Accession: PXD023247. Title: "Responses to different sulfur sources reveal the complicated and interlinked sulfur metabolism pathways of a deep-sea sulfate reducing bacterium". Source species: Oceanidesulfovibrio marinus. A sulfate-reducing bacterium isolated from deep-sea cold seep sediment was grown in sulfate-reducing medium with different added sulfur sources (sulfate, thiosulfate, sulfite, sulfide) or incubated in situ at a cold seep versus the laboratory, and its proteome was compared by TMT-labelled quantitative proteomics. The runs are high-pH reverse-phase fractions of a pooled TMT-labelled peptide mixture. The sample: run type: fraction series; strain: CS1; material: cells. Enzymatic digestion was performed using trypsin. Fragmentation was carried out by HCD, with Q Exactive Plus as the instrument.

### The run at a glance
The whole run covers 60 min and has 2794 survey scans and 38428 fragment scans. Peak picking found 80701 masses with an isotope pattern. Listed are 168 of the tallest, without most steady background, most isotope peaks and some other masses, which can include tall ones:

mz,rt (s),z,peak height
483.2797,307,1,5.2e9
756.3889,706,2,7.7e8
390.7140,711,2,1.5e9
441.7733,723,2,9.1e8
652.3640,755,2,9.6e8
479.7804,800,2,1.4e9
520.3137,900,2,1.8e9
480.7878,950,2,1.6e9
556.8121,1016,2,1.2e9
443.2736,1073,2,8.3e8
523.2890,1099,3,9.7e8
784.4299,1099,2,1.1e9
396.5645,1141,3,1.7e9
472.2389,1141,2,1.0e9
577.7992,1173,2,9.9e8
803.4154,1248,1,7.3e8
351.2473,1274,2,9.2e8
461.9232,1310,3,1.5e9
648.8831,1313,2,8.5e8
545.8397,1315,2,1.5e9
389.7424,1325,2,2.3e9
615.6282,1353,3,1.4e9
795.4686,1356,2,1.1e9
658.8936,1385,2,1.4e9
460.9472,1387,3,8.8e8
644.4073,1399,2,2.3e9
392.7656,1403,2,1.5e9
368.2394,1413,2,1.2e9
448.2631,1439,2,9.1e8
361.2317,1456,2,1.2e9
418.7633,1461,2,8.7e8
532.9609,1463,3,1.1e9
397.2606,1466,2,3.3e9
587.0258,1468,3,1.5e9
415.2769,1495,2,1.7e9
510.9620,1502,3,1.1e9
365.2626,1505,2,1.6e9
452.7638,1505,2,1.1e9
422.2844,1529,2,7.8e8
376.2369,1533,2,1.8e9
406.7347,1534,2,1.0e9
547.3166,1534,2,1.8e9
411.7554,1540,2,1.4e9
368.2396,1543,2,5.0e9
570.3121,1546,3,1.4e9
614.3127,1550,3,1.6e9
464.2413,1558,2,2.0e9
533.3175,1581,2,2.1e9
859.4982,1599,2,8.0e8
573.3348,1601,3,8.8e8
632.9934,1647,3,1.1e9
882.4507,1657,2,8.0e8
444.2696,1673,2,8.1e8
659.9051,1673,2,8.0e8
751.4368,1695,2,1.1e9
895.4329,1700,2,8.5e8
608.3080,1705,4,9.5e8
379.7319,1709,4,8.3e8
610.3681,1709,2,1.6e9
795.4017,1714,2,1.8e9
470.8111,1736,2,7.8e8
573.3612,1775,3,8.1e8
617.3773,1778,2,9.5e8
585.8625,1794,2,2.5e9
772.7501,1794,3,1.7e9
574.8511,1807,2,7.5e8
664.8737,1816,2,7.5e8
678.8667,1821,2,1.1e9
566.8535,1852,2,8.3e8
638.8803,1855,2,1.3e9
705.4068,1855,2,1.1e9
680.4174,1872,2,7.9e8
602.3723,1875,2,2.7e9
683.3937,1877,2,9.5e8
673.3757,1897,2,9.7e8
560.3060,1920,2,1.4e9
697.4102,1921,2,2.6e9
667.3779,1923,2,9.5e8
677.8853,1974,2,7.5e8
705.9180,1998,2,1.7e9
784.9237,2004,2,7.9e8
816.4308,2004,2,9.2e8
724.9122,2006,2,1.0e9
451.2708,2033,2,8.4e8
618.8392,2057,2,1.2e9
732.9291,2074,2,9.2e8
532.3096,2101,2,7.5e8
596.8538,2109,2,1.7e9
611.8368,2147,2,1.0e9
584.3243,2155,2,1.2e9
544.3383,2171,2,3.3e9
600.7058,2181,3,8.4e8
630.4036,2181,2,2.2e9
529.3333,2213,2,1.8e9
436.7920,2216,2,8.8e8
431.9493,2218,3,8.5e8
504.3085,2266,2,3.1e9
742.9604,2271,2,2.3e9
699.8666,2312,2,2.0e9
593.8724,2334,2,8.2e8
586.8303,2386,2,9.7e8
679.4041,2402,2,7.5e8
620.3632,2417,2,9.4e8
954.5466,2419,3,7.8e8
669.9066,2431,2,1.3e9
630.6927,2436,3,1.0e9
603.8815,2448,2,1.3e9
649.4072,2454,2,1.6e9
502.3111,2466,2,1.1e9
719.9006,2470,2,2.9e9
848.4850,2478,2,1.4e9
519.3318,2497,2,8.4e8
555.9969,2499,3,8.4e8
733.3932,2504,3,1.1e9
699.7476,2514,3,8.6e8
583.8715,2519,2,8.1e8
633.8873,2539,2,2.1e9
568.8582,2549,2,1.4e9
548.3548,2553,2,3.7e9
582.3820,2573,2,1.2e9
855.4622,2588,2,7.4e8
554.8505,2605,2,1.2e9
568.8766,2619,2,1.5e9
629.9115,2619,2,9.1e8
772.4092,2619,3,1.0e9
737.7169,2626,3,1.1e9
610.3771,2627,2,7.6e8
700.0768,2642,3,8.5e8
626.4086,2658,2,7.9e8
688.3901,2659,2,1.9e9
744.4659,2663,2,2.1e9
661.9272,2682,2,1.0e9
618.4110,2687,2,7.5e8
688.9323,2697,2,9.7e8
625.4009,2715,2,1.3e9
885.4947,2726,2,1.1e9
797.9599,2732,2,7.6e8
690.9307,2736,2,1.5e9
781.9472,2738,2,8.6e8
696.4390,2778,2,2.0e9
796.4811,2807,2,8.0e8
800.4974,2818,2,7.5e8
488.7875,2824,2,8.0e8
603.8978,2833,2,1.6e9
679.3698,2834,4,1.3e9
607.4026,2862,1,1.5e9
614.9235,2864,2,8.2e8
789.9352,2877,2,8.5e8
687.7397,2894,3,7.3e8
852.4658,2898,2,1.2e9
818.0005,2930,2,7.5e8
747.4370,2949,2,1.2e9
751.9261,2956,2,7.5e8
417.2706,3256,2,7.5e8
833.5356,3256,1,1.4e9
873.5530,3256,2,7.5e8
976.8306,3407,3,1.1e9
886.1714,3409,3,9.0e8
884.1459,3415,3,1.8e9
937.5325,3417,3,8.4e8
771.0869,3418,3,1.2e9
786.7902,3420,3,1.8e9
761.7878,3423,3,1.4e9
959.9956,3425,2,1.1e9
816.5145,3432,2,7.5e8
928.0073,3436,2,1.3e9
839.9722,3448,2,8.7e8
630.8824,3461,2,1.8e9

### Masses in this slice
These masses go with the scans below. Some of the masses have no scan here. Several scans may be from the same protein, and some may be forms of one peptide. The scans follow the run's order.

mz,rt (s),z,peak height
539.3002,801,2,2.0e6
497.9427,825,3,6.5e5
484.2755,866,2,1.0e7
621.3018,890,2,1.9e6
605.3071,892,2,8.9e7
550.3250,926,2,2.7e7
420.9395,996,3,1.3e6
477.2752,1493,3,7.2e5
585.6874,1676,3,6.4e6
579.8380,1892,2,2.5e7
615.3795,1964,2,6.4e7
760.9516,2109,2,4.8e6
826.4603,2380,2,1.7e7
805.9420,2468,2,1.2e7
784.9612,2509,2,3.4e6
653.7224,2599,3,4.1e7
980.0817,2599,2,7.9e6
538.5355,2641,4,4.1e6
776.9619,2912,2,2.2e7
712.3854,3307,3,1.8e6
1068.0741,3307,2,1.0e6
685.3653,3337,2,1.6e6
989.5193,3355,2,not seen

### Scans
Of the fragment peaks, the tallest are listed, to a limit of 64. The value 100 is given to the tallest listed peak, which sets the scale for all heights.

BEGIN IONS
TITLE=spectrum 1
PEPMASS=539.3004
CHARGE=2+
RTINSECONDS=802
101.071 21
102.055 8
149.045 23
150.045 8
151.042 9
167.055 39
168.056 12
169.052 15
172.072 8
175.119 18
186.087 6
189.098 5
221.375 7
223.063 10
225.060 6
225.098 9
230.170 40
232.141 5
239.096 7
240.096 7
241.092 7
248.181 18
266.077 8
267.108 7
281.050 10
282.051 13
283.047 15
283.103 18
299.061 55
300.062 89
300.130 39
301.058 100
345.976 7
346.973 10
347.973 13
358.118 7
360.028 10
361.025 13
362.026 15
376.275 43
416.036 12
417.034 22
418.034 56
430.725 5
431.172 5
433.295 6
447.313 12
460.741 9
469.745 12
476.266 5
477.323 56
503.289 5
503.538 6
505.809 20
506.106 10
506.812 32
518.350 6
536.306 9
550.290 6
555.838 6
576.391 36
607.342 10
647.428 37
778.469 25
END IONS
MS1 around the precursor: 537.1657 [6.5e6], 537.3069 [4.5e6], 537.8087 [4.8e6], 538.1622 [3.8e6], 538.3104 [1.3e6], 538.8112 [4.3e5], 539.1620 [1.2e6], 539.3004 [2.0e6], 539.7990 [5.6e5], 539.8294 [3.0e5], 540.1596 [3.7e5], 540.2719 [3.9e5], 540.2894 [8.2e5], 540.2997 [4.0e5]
Peptide: NGQMAVTK[TMT6plex]
Reliability: 99%
Peak assignments: [(376.275, "y1"), (477.323, "y2"), (576.391, "y3"), (647.428, "y4"), (778.469, "y5"), (172.072, "b2"), (300.130, "b3"), (431.172, "b4"), (283.103, "b3-NH3"), (101.071, "imm. Q"), (230.170, "tag ion")]

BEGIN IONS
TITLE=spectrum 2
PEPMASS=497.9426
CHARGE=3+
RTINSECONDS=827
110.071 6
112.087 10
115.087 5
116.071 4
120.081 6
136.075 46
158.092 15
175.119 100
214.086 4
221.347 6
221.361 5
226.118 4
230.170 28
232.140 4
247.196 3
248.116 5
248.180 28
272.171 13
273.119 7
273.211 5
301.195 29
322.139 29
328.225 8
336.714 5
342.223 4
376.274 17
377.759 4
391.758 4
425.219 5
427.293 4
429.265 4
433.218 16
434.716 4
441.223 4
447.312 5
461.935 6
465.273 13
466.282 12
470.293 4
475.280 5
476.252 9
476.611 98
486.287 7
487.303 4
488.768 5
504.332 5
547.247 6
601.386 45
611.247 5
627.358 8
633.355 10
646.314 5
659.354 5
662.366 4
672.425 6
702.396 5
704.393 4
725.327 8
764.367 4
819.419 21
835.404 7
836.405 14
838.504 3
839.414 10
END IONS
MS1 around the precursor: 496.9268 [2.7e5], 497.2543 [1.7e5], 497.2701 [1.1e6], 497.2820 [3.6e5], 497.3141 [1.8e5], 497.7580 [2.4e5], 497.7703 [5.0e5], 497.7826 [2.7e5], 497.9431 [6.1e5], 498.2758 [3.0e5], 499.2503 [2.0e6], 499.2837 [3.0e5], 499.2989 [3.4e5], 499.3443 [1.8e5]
Peptide: [TMT6plex]-RTPVVVSSM[Oxidation]DR
Reliability: 90%
Peak assignments: [(175.119, "y1"), (611.247, "y5"), (342.223, "b4^2"), (391.758, "b5^2"), (659.354, "b10^2"), (158.092, "y1-NH3"), (273.119, "y2-NH3"), (547.247, "y5-CH4SO"), (646.314, "y6-CH4SO"), (470.293, "b2-NH3"), (476.611, "parent-CH4SO^3"), (112.087, "imm. R-NH3"), (230.170, "tag ion")]

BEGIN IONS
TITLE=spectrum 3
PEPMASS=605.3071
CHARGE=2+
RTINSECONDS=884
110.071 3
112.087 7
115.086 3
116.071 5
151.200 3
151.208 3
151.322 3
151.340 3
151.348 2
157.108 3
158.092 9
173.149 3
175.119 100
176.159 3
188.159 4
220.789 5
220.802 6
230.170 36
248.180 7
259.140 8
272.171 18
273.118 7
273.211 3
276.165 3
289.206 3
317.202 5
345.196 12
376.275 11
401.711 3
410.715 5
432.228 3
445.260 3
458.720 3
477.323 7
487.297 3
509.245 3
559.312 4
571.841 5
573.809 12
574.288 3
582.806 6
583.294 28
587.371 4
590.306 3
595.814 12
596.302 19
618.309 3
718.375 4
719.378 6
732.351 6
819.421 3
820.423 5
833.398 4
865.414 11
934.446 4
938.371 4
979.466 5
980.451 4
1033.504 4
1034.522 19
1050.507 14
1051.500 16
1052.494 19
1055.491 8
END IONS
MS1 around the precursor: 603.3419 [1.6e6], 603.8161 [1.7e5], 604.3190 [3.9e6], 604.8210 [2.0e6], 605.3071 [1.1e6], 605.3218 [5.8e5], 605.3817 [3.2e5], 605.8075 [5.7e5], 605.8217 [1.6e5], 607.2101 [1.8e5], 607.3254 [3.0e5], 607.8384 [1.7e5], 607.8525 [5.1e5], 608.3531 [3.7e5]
Peptide: [TMT6plex]-DSWNTTTR
Reliability: 99%
Peak assignments: [(175.119, "y1"), (276.165, "y2"), (865.414, "y7"), (345.196, "b1"), (432.228, "b2"), (618.309, "b3"), (732.351, "b4"), (833.398, "b5"), (934.446, "b6"), (157.108, "y1-H2O"), (158.092, "y1-NH3"), (259.140, "y2-NH3"), (574.288, "y5-H2O"), (317.202, "a1"), (596.302, "parent-H2O^2"), (112.087, "imm. R-NH3"), (230.170, "tag ion")]

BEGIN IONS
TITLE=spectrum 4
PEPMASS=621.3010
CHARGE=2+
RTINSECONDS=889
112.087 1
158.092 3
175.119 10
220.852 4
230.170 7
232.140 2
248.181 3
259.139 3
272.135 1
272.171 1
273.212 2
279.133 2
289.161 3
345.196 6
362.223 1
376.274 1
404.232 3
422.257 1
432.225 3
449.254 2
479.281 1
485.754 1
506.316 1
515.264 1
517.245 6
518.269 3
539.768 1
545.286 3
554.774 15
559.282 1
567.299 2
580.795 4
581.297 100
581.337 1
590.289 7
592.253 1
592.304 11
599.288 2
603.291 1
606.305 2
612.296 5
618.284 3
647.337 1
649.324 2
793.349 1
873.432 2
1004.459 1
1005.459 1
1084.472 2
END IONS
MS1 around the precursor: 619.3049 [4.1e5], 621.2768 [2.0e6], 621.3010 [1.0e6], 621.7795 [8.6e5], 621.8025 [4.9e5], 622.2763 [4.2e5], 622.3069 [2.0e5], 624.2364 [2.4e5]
Compared with scan 3, this peptide measures about 31.99 Da heavier. The peaks in common include that scan's b1, b2 and y1.
Peptide: [TMT6plex]-DSW[Dioxidation]NTTTR
Reliability: 90%
Peak assignments: [(175.119, "y1"), (592.304, "y5"), (345.196, "b1"), (432.225, "b2"), (158.092, "y1-NH3"), (259.139, "y2-NH3"), (793.349, "y6-NH3"), (404.232, "a2"), (612.296, "parent-H2O^2"), (112.087, "imm. R-NH3"), (230.170, "tag ion")]

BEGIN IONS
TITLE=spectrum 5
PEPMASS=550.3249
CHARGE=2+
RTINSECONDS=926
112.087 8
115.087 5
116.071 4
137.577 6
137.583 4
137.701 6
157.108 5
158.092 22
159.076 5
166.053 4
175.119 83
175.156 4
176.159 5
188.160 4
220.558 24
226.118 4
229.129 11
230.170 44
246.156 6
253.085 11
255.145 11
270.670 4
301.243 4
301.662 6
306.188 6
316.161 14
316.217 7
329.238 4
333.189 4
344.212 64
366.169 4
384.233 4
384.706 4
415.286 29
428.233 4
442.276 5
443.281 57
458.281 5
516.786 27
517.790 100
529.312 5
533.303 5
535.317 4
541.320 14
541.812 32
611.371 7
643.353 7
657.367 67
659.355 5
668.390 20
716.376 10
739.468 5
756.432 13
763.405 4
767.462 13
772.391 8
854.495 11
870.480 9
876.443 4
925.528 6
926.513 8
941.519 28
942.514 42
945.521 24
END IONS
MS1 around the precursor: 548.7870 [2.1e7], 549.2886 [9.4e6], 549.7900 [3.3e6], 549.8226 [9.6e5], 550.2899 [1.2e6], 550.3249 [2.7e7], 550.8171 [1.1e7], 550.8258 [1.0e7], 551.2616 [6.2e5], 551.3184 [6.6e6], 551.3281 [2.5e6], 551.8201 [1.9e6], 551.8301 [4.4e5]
Peptide: [TMT6plex]-NVPAGVSAR
Reliability: 99%
Peak assignments: [(175.119, "y1"), (246.156, "y2"), (333.189, "y3"), (657.367, "y7"), (756.432, "y8"), (344.212, "b1"), (443.281, "b2"), (611.371, "b4"), (668.390, "b5"), (767.462, "b6"), (854.495, "b7"), (925.528, "b8"), (157.108, "y1-H2O"), (158.092, "y1-NH3"), (229.129, "y2-NH3"), (316.161, "y3-NH3"), (316.217, "a1"), (415.286, "a2"), (739.468, "a6"), (541.320, "parent-H2O^2"), (541.812, "parent-NH3^2"), (159.076, "int(SA)"), (226.118, "int(PAG)"), (112.087, "imm. R-NH3"), (230.170, "tag ion")]

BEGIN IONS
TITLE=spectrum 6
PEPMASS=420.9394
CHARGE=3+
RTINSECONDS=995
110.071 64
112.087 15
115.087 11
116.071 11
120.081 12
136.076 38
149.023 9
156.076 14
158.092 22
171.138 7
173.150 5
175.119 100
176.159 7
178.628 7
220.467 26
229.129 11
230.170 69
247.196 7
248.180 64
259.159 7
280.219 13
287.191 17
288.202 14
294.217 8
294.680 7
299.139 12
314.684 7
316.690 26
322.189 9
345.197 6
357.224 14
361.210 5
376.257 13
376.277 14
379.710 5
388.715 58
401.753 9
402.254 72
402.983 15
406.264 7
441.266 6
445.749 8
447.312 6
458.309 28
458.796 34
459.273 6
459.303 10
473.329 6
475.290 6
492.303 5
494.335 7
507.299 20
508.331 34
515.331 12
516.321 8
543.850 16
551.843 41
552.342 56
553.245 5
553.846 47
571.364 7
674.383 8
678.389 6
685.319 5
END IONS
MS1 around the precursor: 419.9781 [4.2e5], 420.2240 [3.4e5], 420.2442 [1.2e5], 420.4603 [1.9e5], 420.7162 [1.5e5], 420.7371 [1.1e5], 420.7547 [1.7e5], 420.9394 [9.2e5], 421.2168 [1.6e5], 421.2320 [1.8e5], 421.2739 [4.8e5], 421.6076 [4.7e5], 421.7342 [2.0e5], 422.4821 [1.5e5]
Peptide: [TMT6plex]-K[TMT6plex]TDIVAR
Reliability: 98%
Peak assignments: [(175.119, "y1"), (458.309, "y4"), (674.383, "y6"), (294.217, "b1^2"), (402.254, "b3^2"), (458.796, "b4^2"), (508.331, "b5^2"), (543.850, "b6^2"), (158.092, "y1-NH3"), (229.129, "y2-NH3"), (112.087, "imm. R-NH3"), (230.170, "tag ion")]

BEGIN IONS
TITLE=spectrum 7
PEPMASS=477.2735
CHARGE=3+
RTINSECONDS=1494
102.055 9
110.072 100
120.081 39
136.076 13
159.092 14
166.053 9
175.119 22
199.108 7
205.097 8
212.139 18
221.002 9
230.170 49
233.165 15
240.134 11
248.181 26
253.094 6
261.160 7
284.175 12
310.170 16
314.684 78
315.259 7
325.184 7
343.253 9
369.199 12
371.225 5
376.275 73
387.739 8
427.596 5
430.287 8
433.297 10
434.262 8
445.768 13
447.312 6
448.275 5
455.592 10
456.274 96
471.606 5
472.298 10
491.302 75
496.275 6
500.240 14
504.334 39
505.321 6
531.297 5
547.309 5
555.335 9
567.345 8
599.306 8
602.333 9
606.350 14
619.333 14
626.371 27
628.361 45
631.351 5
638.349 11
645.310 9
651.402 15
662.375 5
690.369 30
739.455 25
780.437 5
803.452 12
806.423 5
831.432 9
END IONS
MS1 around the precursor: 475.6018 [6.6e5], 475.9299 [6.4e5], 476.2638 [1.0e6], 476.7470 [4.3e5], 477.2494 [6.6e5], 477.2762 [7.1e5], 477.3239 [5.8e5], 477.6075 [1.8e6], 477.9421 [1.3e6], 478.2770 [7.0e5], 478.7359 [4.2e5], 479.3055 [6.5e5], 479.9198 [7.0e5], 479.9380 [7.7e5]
Peptide: unassigned

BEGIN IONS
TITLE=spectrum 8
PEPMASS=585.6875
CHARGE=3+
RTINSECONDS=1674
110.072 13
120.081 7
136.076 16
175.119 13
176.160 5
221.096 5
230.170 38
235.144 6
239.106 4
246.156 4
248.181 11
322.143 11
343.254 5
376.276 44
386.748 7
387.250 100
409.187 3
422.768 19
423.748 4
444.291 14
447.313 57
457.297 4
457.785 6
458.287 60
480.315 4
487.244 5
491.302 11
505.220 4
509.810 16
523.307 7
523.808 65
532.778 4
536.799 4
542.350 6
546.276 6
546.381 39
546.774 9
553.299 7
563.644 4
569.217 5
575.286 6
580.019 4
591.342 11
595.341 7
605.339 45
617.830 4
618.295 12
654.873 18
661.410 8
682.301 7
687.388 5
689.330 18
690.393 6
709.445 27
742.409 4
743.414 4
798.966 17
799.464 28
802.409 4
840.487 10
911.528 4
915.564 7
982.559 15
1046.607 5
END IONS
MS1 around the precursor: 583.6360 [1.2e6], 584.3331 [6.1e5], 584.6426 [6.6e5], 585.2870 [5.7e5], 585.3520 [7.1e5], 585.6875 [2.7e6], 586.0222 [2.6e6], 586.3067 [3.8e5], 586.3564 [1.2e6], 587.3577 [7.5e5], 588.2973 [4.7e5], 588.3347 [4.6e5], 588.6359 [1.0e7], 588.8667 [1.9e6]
Peptide: [TMT6plex]-K[TMT6plex]ADAAMYVAK[TMT6plex]
Reliability: 99%
Peak assignments: [(376.276, "y1"), (447.313, "y2"), (546.381, "y3"), (709.445, "y4"), (840.487, "y5"), (911.528, "y6"), (982.559, "y7"), (387.250, "b3^2"), (422.768, "b4^2"), (915.564, "b5"), (458.287, "b5^2"), (1046.607, "b6"), (523.808, "b6^2"), (605.339, "b7^2"), (654.873, "b8^2"), (690.393, "b9^2"), (136.076, "imm. Y"), (230.170, "tag ion")]

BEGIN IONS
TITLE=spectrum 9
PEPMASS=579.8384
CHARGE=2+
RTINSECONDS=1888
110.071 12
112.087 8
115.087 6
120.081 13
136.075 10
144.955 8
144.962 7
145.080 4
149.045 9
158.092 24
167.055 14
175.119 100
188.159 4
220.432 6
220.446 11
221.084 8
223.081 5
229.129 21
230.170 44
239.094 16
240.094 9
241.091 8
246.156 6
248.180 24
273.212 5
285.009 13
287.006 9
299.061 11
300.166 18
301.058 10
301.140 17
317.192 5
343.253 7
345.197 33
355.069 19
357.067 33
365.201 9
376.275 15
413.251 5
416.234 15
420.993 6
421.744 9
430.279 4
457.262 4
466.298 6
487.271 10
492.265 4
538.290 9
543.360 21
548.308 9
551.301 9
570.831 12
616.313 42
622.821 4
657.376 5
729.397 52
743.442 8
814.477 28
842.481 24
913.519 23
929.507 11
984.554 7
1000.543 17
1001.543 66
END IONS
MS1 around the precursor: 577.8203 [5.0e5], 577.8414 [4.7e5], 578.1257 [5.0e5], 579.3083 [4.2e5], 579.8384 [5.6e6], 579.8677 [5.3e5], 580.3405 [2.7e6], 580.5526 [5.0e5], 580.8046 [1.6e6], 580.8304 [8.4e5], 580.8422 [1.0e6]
Peptide: [TMT6plex]-DAAELLAAR
Reliability: 99%
Peak assignments: [(175.119, "y1"), (246.156, "y2"), (317.192, "y3"), (430.279, "y4"), (543.360, "y5"), (743.442, "y7"), (814.477, "y8"), (345.197, "b1"), (416.234, "b2"), (487.271, "b3"), (616.313, "b4"), (729.397, "b5"), (842.481, "b6"), (913.519, "b7"), (984.554, "b8"), (158.092, "y1-NH3"), (229.129, "y2-NH3"), (300.166, "y3-NH3"), (413.251, "y4-NH3"), (570.831, "parent-H2O^2"), (112.087, "imm. R-NH3"), (230.170, "tag ion")]

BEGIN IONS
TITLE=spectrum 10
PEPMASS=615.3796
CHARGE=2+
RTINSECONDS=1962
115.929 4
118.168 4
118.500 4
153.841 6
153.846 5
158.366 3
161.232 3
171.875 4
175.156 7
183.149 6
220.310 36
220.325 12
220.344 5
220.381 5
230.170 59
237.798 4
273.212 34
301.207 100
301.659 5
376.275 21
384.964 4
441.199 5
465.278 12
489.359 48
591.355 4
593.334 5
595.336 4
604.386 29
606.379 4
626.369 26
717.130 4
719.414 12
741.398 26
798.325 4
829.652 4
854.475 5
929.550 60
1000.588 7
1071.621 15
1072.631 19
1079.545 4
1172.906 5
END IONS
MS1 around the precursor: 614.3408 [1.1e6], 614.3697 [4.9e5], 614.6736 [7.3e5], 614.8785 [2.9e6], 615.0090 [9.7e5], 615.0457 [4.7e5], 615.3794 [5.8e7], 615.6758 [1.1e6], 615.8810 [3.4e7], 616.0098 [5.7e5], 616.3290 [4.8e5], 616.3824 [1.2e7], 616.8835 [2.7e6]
Peptide: [TMT6plex]-APIDDLK[TMT6plex]
Reliability: 98%
Peak assignments: [(376.275, "y1"), (489.359, "y2"), (604.386, "y3"), (719.414, "y4"), (929.550, "y6"), (465.278, "y6^2"), (301.207, "b1"), (626.369, "b4"), (741.398, "b5"), (854.475, "b6"), (273.212, "a1"), (441.199, "int(PIDD)"), (230.170, "tag ion")]

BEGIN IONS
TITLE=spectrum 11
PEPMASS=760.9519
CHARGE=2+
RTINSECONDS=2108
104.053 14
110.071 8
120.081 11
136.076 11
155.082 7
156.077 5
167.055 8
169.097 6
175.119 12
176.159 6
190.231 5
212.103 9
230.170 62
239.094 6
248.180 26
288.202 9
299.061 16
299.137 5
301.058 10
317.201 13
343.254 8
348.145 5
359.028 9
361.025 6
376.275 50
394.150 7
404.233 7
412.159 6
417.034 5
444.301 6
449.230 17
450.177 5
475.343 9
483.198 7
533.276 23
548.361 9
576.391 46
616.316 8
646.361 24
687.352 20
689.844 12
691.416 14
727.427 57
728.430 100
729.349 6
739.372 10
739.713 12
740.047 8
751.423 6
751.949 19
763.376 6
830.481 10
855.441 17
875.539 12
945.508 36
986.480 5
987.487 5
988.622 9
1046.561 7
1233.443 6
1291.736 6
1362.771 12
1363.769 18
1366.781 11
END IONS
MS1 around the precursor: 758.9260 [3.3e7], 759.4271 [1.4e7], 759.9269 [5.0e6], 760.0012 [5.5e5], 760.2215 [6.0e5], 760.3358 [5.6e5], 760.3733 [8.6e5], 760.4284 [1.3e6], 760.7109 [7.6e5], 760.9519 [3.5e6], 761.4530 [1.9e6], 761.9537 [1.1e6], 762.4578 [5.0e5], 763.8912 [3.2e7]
Peptide: [TMT6plex]-SSELLADTVK[TMT6plex]
Reliability: 99%
Peak assignments: [(376.275, "y1"), (475.343, "y2"), (576.391, "y3"), (691.416, "y4"), (875.539, "y6"), (988.622, "y7"), (317.201, "b1"), (404.233, "b2"), (533.276, "b3"), (646.361, "b4"), (830.481, "b6"), (945.508, "b7"), (1046.561, "b8"), (751.949, "parent-H2O^2"), (230.170, "tag ion")]

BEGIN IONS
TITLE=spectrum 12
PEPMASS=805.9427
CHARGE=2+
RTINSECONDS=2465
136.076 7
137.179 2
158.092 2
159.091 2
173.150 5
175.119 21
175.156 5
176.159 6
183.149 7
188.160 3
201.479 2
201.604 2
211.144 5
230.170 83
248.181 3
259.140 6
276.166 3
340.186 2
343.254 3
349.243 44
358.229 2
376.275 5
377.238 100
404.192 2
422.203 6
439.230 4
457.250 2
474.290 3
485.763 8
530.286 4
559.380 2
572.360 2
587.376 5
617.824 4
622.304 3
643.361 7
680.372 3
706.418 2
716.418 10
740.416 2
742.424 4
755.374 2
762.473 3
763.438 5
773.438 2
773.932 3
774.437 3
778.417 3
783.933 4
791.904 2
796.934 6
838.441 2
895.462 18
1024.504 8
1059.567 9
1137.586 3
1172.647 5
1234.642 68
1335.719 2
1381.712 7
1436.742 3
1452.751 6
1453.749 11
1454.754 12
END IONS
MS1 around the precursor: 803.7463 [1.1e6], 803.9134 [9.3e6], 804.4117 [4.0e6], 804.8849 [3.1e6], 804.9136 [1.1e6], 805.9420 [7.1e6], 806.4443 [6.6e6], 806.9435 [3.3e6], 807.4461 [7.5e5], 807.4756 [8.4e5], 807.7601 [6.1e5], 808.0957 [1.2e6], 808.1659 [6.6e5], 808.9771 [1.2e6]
Peptide: [TMT6plex]-FPLEGGTGAIYTR
Reliability: 99%
Peak assignments: [(175.119, "y1"), (276.166, "y2"), (439.230, "y3"), (680.372, "y6"), (838.441, "y8"), (895.462, "y9"), (1024.504, "y10"), (1137.586, "y11"), (1234.642, "y12"), (617.824, "y12^2"), (377.238, "b1"), (474.290, "b2"), (587.376, "b3"), (716.418, "b4"), (773.438, "b5"), (1059.567, "b9"), (1172.647, "b10"), (1335.719, "b11"), (158.092, "y1-NH3"), (259.140, "y2-NH3"), (422.203, "y3-NH3"), (349.243, "a1"), (559.380, "a3"), (796.934, "parent-H2O^2"), (183.149, "int(PL-CO)"), (211.144, "int(PL)"), (340.186, "int(PLE)"), (136.076, "imm. Y"), (230.170, "tag ion")]

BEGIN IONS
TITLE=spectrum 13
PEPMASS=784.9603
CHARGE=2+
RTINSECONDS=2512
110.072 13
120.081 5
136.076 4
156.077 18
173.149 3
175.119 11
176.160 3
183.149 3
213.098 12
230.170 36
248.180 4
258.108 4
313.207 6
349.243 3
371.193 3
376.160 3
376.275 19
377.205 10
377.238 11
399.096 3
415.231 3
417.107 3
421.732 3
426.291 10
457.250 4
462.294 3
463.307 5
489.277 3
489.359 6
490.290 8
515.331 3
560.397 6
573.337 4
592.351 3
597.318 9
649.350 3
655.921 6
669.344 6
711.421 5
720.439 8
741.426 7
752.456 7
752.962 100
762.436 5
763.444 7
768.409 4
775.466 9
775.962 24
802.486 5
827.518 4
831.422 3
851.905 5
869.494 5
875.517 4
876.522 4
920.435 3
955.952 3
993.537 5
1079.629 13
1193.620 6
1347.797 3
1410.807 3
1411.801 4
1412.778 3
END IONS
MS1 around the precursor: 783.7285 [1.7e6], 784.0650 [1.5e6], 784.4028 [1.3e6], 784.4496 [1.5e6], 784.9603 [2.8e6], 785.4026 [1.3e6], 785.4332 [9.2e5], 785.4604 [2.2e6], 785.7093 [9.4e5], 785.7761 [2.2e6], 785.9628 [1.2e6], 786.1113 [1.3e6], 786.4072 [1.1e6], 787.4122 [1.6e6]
Peptide: [TMT6plex]-M[Oxidation]LPIGTTFSK[TMT6plex]
Reliability: 99%
Peak assignments: [(376.275, "y1"), (463.307, "y2"), (711.421, "y4"), (869.494, "y6"), (1079.629, "y8"), (377.205, "b1"), (490.290, "b2"), (426.291, "b2-CH4SO"), (462.294, "a2"), (752.962, "parent-CH4SO^2"), (120.081, "imm. F"), (230.170, "tag ion")]

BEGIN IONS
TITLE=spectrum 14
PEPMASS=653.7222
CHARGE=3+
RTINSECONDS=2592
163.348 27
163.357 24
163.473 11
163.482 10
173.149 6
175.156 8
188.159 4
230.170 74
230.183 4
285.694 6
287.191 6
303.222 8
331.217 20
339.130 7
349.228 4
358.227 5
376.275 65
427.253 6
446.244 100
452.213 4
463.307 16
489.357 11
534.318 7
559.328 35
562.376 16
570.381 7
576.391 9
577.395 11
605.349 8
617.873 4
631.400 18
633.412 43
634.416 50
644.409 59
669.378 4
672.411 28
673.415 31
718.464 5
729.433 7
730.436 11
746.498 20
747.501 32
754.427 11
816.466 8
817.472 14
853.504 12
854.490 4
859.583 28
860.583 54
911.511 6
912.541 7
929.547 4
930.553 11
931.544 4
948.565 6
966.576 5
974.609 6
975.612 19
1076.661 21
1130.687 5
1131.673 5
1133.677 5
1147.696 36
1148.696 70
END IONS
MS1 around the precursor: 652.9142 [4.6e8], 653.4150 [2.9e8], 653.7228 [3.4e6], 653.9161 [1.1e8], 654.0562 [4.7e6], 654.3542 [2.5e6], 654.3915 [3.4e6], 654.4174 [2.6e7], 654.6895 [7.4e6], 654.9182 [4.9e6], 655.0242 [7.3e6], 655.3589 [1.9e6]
Peptide: [TMT6plex]-QPLGEVLTSSGVVSK[TMT6plex]
Reliability: 99%
Peak assignments: [(376.275, "y1"), (463.307, "y2"), (562.376, "y3"), (718.464, "y5"), (358.227, "b1"), (754.427, "b5"), (853.504, "b6"), (966.576, "b7"), (644.409, "y4-NH3"), (948.565, "b7-H2O"), (230.170, "tag ion")]
Likely co-fragmented peptide: [TMT6plex]-TDLLGSLK[TMT6plex], 2+, precursor 652.91. Ions: b2 446.244, y2 489.357, b3 559.328, y3 576.391, y4 633.412, b4 672.411, b5 729.433, y5 746.498, b6 816.466, y6 859.583, b7 929.547, y7 974.609

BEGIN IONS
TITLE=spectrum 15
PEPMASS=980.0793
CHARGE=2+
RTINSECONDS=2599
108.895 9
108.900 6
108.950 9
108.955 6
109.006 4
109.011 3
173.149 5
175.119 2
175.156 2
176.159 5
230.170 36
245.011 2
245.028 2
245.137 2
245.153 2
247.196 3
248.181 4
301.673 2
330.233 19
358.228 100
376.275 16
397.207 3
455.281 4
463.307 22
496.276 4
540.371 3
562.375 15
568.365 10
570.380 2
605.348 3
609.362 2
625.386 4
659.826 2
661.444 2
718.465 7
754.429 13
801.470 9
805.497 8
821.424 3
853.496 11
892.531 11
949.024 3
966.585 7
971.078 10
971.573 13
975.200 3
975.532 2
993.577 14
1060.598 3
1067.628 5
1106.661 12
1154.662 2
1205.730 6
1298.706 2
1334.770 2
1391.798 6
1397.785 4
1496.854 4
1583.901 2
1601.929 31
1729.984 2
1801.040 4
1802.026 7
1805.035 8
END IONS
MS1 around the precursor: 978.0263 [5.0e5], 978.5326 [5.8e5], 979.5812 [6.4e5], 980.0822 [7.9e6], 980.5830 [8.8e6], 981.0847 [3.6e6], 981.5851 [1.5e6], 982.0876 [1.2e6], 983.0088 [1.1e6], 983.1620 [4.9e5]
Same neutral mass as scan 14, in a different charge state and at about the same time. Shared peaks include that scan's b1, b5, b6, b7, y1, y2, y3 and y5.
Peptide: [TMT6plex]-QPLGEVLTSSGVVSK[TMT6plex]
Reliability: 99%
Peak assignments: [(376.275, "y1"), (463.307, "y2"), (562.375, "y3"), (661.444, "y4"), (718.465, "y5"), (805.497, "y6"), (892.531, "y7"), (993.577, "y8"), (1106.661, "y9"), (1205.730, "y10"), (1334.770, "y11"), (1391.798, "y12"), (1601.929, "y14"), (801.470, "y14^2"), (358.228, "b1"), (455.281, "b2"), (568.365, "b3"), (625.386, "b4"), (754.429, "b5"), (853.496, "b6"), (966.585, "b7"), (1067.628, "b8"), (1154.662, "b9"), (1298.706, "b11"), (1397.785, "b12"), (1496.854, "b13"), (330.233, "a1"), (540.371, "a3"), (971.078, "parent-H2O^2"), (971.573, "parent-NH3^2"), (397.207, "int(PLGE)"), (496.276, "int(PLGEV)"), (609.362, "int(PLGEVL)"), (230.170, "tag ion")]

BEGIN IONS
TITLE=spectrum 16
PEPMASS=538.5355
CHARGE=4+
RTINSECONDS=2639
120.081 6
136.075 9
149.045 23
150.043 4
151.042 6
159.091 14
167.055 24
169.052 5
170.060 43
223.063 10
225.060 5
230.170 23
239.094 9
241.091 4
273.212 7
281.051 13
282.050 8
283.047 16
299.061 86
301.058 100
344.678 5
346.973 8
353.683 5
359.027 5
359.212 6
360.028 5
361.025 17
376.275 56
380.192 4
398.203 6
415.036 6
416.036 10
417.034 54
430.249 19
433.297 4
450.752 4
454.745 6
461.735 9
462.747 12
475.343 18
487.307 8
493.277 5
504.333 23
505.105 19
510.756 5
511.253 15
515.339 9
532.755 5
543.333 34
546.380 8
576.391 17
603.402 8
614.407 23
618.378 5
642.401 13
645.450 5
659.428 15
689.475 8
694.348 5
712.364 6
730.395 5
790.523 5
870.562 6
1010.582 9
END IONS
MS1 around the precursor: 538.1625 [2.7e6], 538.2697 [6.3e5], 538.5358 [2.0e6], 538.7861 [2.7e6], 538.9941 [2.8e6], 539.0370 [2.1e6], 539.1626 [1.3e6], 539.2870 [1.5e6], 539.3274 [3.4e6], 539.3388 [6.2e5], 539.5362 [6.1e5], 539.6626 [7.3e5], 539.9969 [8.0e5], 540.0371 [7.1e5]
Peptide: not identified

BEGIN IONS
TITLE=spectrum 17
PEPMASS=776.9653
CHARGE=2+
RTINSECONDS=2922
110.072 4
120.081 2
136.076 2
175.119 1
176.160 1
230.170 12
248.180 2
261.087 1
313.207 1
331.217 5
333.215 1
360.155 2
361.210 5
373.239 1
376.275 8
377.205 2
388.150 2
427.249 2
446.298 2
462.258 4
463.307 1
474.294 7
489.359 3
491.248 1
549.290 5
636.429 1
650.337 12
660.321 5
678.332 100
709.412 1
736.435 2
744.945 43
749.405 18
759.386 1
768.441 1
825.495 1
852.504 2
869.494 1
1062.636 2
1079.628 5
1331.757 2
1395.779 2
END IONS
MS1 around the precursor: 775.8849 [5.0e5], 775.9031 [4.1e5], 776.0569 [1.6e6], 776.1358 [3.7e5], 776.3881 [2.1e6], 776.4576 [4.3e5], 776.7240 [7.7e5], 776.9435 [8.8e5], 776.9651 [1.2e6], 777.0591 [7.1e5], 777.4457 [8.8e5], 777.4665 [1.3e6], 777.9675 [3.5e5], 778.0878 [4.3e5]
Compared with scan 13, this peptide measures about 15.99 Da lighter. Recurring here: that scan's y1, y2, y6 and y8. Moved by the same mass: that scan's b1 to 361.210, b2 to 474.294.
Peptide: [TMT6plex]-MLPIGTTFSK[TMT6plex]
Reliability: 90%
Peak assignments: [(376.275, "y1"), (463.307, "y2"), (869.494, "y6"), (1079.628, "y8"), (361.210, "b1"), (474.294, "b2"), (333.215, "a1"), (446.298, "a2"), (768.441, "parent-NH3^2"), (120.081, "imm. F"), (230.170, "tag ion")]

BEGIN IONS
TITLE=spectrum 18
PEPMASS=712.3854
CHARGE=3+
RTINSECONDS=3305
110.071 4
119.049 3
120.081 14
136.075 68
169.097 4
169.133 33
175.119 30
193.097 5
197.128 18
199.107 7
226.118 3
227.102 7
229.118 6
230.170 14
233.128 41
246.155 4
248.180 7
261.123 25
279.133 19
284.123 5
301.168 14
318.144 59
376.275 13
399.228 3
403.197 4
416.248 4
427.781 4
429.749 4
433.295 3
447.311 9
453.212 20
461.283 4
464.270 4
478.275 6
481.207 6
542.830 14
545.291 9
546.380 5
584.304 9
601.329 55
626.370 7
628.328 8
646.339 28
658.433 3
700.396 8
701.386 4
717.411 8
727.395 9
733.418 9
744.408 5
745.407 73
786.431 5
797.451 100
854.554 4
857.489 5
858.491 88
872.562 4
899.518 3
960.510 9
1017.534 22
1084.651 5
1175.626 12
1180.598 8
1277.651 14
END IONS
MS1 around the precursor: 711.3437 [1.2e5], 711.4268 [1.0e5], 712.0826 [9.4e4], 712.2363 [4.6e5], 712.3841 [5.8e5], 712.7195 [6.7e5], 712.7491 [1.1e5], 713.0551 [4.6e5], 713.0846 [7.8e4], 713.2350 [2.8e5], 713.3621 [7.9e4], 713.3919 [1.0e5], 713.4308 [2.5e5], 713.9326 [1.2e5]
Peptide: [TMT6plex]-WETVLPYGYPVPTLDR
Reliability: 99%
Peak assignments: [(175.119, "y1"), (601.329, "y5"), (301.168, "y5^2"), (700.396, "y6"), (797.451, "y7"), (399.228, "y7^2"), (960.510, "y8"), (1017.534, "y9"), (1180.598, "y10"), (1277.651, "y11"), (416.248, "b1"), (545.291, "b2"), (646.339, "b3"), (745.407, "b4"), (858.491, "b5"), (1175.626, "b8"), (584.304, "y5-NH3"), (628.328, "b3-H2O"), (727.395, "b4-H2O"), (717.411, "a4"), (169.133, "int(PV-CO)"), (197.128, "int(PV)"), (199.107, "int(PT)"), (229.118, "int(LD)"), (233.128, "int(PY-CO)"), (261.123, "int(PY)"), (318.144, "int(PYG)"), (481.207, "int(PYGY)"), (136.075, "imm. Y"), (230.170, "tag ion")]

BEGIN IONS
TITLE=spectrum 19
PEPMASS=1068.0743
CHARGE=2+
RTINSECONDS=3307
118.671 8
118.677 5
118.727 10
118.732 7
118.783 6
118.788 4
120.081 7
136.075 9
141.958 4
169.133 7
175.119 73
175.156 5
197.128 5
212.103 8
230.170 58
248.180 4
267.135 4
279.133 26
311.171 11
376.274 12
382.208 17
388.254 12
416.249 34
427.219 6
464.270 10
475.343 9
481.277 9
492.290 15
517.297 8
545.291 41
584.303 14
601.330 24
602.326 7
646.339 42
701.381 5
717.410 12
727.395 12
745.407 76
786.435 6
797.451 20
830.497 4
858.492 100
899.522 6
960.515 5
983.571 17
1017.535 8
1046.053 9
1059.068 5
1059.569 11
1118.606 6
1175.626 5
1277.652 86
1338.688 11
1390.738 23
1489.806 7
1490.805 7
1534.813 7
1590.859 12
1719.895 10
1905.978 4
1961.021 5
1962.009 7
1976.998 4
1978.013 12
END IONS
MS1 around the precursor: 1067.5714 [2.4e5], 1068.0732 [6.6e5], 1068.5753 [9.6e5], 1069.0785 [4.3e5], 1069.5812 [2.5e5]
The same neutral mass as scan 18, at another charge and at about the same time. Shared peaks include that scan's b5, b8, y1, y5, y7, y8, y9 and y11.
Peptide: [TMT6plex]-WETVLPYGYPVPTLDR
Reliability: 99%
Peak assignments: [(175.119, "y1"), (601.330, "y5"), (797.451, "y7"), (960.515, "y8"), (1017.535, "y9"), (1277.652, "y11"), (1390.738, "y12"), (1489.806, "y13"), (1590.859, "y14"), (1719.895, "y15"), (416.249, "b1"), (545.291, "b2"), (646.339, "b3"), (745.407, "b4"), (858.492, "b5"), (1118.606, "b7"), (1175.626, "b8"), (1338.688, "b9"), (1534.813, "b11"), (1961.021, "b15"), (584.303, "y5-NH3"), (727.395, "b4-H2O"), (388.254, "a1"), (517.297, "a2"), (717.410, "a4"), (830.497, "a5"), (1059.068, "parent-H2O^2"), (169.133, "int(PV-CO)"), (197.128, "int(PV)"), (427.219, "int(PTLD)"), (136.075, "imm. Y"), (230.170, "tag ion"), (1059.569, "parent-H2O^2 13C"), (1490.805, "y13 13C"), (1962.009, "b15 13C")]

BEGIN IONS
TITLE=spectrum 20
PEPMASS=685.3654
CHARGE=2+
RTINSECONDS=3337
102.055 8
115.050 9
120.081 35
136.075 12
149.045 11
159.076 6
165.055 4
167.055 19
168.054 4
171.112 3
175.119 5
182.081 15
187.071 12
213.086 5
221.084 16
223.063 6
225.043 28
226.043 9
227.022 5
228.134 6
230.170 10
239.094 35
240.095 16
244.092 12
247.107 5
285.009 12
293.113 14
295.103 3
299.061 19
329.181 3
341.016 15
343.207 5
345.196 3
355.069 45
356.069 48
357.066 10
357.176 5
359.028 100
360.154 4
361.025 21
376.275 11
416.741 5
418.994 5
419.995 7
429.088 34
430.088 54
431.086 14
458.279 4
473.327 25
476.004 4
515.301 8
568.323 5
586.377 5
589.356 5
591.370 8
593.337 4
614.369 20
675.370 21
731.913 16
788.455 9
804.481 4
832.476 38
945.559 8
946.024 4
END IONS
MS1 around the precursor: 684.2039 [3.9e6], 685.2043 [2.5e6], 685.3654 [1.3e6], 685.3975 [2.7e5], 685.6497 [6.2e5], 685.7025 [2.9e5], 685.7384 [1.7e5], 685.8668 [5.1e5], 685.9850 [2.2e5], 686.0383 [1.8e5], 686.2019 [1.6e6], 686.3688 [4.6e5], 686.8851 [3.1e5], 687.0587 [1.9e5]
Peptide: [TMT6plex]-DLGVAFLGGEY
Reliability: 85%
Alternative assignments: anything else (15%)
Peak assignments: [(182.081, "y1"), (345.196, "b1"), (458.279, "b2"), (515.301, "b3"), (614.369, "b4"), (832.476, "b6"), (945.559, "b7"), (293.113, "y2-H2O"), (586.377, "a4"), (804.481, "a6"), (102.055, "imm. E"), (120.081, "imm. F"), (136.075, "imm. Y"), (230.170, "tag ion")]

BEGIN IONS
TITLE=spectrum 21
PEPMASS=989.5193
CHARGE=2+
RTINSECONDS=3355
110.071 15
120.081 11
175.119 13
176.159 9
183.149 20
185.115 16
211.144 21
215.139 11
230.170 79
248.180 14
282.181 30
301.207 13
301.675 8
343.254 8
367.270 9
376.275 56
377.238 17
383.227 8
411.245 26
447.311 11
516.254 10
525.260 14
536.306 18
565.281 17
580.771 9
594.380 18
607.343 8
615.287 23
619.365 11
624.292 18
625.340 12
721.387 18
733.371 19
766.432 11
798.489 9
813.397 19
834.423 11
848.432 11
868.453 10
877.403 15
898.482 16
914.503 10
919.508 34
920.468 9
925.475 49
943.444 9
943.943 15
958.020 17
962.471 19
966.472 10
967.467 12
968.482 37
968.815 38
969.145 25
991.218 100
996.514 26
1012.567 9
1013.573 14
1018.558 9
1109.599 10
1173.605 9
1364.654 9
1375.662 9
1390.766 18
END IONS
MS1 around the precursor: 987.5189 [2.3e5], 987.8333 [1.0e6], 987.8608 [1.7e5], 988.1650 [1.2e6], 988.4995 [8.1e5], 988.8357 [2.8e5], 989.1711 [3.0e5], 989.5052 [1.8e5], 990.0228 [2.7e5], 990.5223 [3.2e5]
Peptide: [TMT6plex]-FLEFFVPEDVDHVR
Reliability: 90%
Peak assignments: [(175.119, "y1"), (411.245, "y3"), (625.340, "y5"), (377.238, "b1"), (619.365, "b3"), (766.432, "b4"), (1012.567, "b6"), (110.071, "imm. H"), (120.081, "imm. F"), (230.170, "tag ion")]

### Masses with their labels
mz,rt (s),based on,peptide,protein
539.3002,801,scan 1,NGQMAVTK[TMT6plex],Chemotaxis protein CheA (A0A6P1ZIY3)
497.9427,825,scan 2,[TMT6plex]-RTPVVVSSM[Oxidation]DR,PAS domain S-box protein (A0ABX6NFA0)
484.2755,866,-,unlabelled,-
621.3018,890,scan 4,[TMT6plex]-DSW[Dioxidation]NTTTR,GAK system ATP-grasp enzyme (A0A6P1ZIP2)
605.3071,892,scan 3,[TMT6plex]-DSWNTTTR,GAK system ATP-grasp enzyme (A0A6P1ZIP2)
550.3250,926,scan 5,[TMT6plex]-NVPAGVSAR,Amine oxidase (A0ABX6NM95)
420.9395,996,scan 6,[TMT6plex]-K[TMT6plex]TDIVAR,PAS domain S-box protein (A0ABX6NFA0)
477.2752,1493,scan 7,unlabelled,-
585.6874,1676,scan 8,[TMT6plex]-K[TMT6plex]ADAAMYVAK[TMT6plex],PAS domain S-box protein (A0ABX6NFA0)
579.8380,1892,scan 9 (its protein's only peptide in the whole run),[TMT6plex]-DAAELLAAR,ATP-dependent DNA ligase (A0A6P1ZCJ7) (rests on one peptide)
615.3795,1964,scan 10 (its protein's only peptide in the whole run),[TMT6plex]-APIDDLK[TMT6plex],Malate dehydrogenase (A0ABX6NGR0) (rests on one peptide)
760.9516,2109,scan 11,[TMT6plex]-SSELLADTVK[TMT6plex],GAK system ATP-grasp enzyme (A0A6P1ZIP2)
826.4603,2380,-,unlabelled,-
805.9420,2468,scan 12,[TMT6plex]-FPLEGGTGAIYTR,Amine oxidase (A0ABX6NM95)
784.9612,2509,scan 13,[TMT6plex]-M[Oxidation]LPIGTTFSK[TMT6plex],Chemotaxis protein CheA (A0A6P1ZIY3)
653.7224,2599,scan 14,[TMT6plex]-QPLGEVLTSSGVVSK[TMT6plex],Chemotaxis protein CheA (A0A6P1ZIY3)
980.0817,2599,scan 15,[TMT6plex]-QPLGEVLTSSGVVSK[TMT6plex],Chemotaxis protein CheA (A0A6P1ZIY3)
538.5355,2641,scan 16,unlabelled,-
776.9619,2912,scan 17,[TMT6plex]-MLPIGTTFSK[TMT6plex],Chemotaxis protein CheA (A0A6P1ZIY3)
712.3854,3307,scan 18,[TMT6plex]-WETVLPYGYPVPTLDR,Amine oxidase (A0ABX6NM95)
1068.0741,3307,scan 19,[TMT6plex]-WETVLPYGYPVPTLDR,Amine oxidase (A0ABX6NM95)
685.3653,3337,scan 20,[TMT6plex]-DLGVAFLGGEY,GAK system ATP-grasp enzyme (A0A6P1ZIP2)
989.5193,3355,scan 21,[TMT6plex]-FLEFFVPEDVDHVR,PAS domain S-box protein (A0ABX6NFA0)

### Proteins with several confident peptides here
- Scans 1, 13, 14, 15 and 17: 3 peptides of Chemotaxis protein CheA (DQK91_07225, A0A6P1ZIY3). These scans cover residues 77-84, 277-291 and 382-391 of its 720 residues.
- Scans 2, 6, 8 and 21: 4 peptides of PAS domain S-box protein (E8L03_10195, A0ABX6NFA0). These scans cover residues 113-123, 290-303, 700-706 and 771-780 of its 799 residues.
- Scans 3, 4, 11 and 20: 3 peptides of GAK system ATP-grasp enzyme (DQK91_12535, A0A6P1ZIP2). These scans cover residues 14-23, 187-197 and 208-215 of its 292 residues.
- Scans 5, 12, 18 and 19: 3 peptides of Amine oxidase (E8L03_18275, A0ABX6NM95). These scans cover residues 205-217, 328-336 and 381-396 of its 456 residues.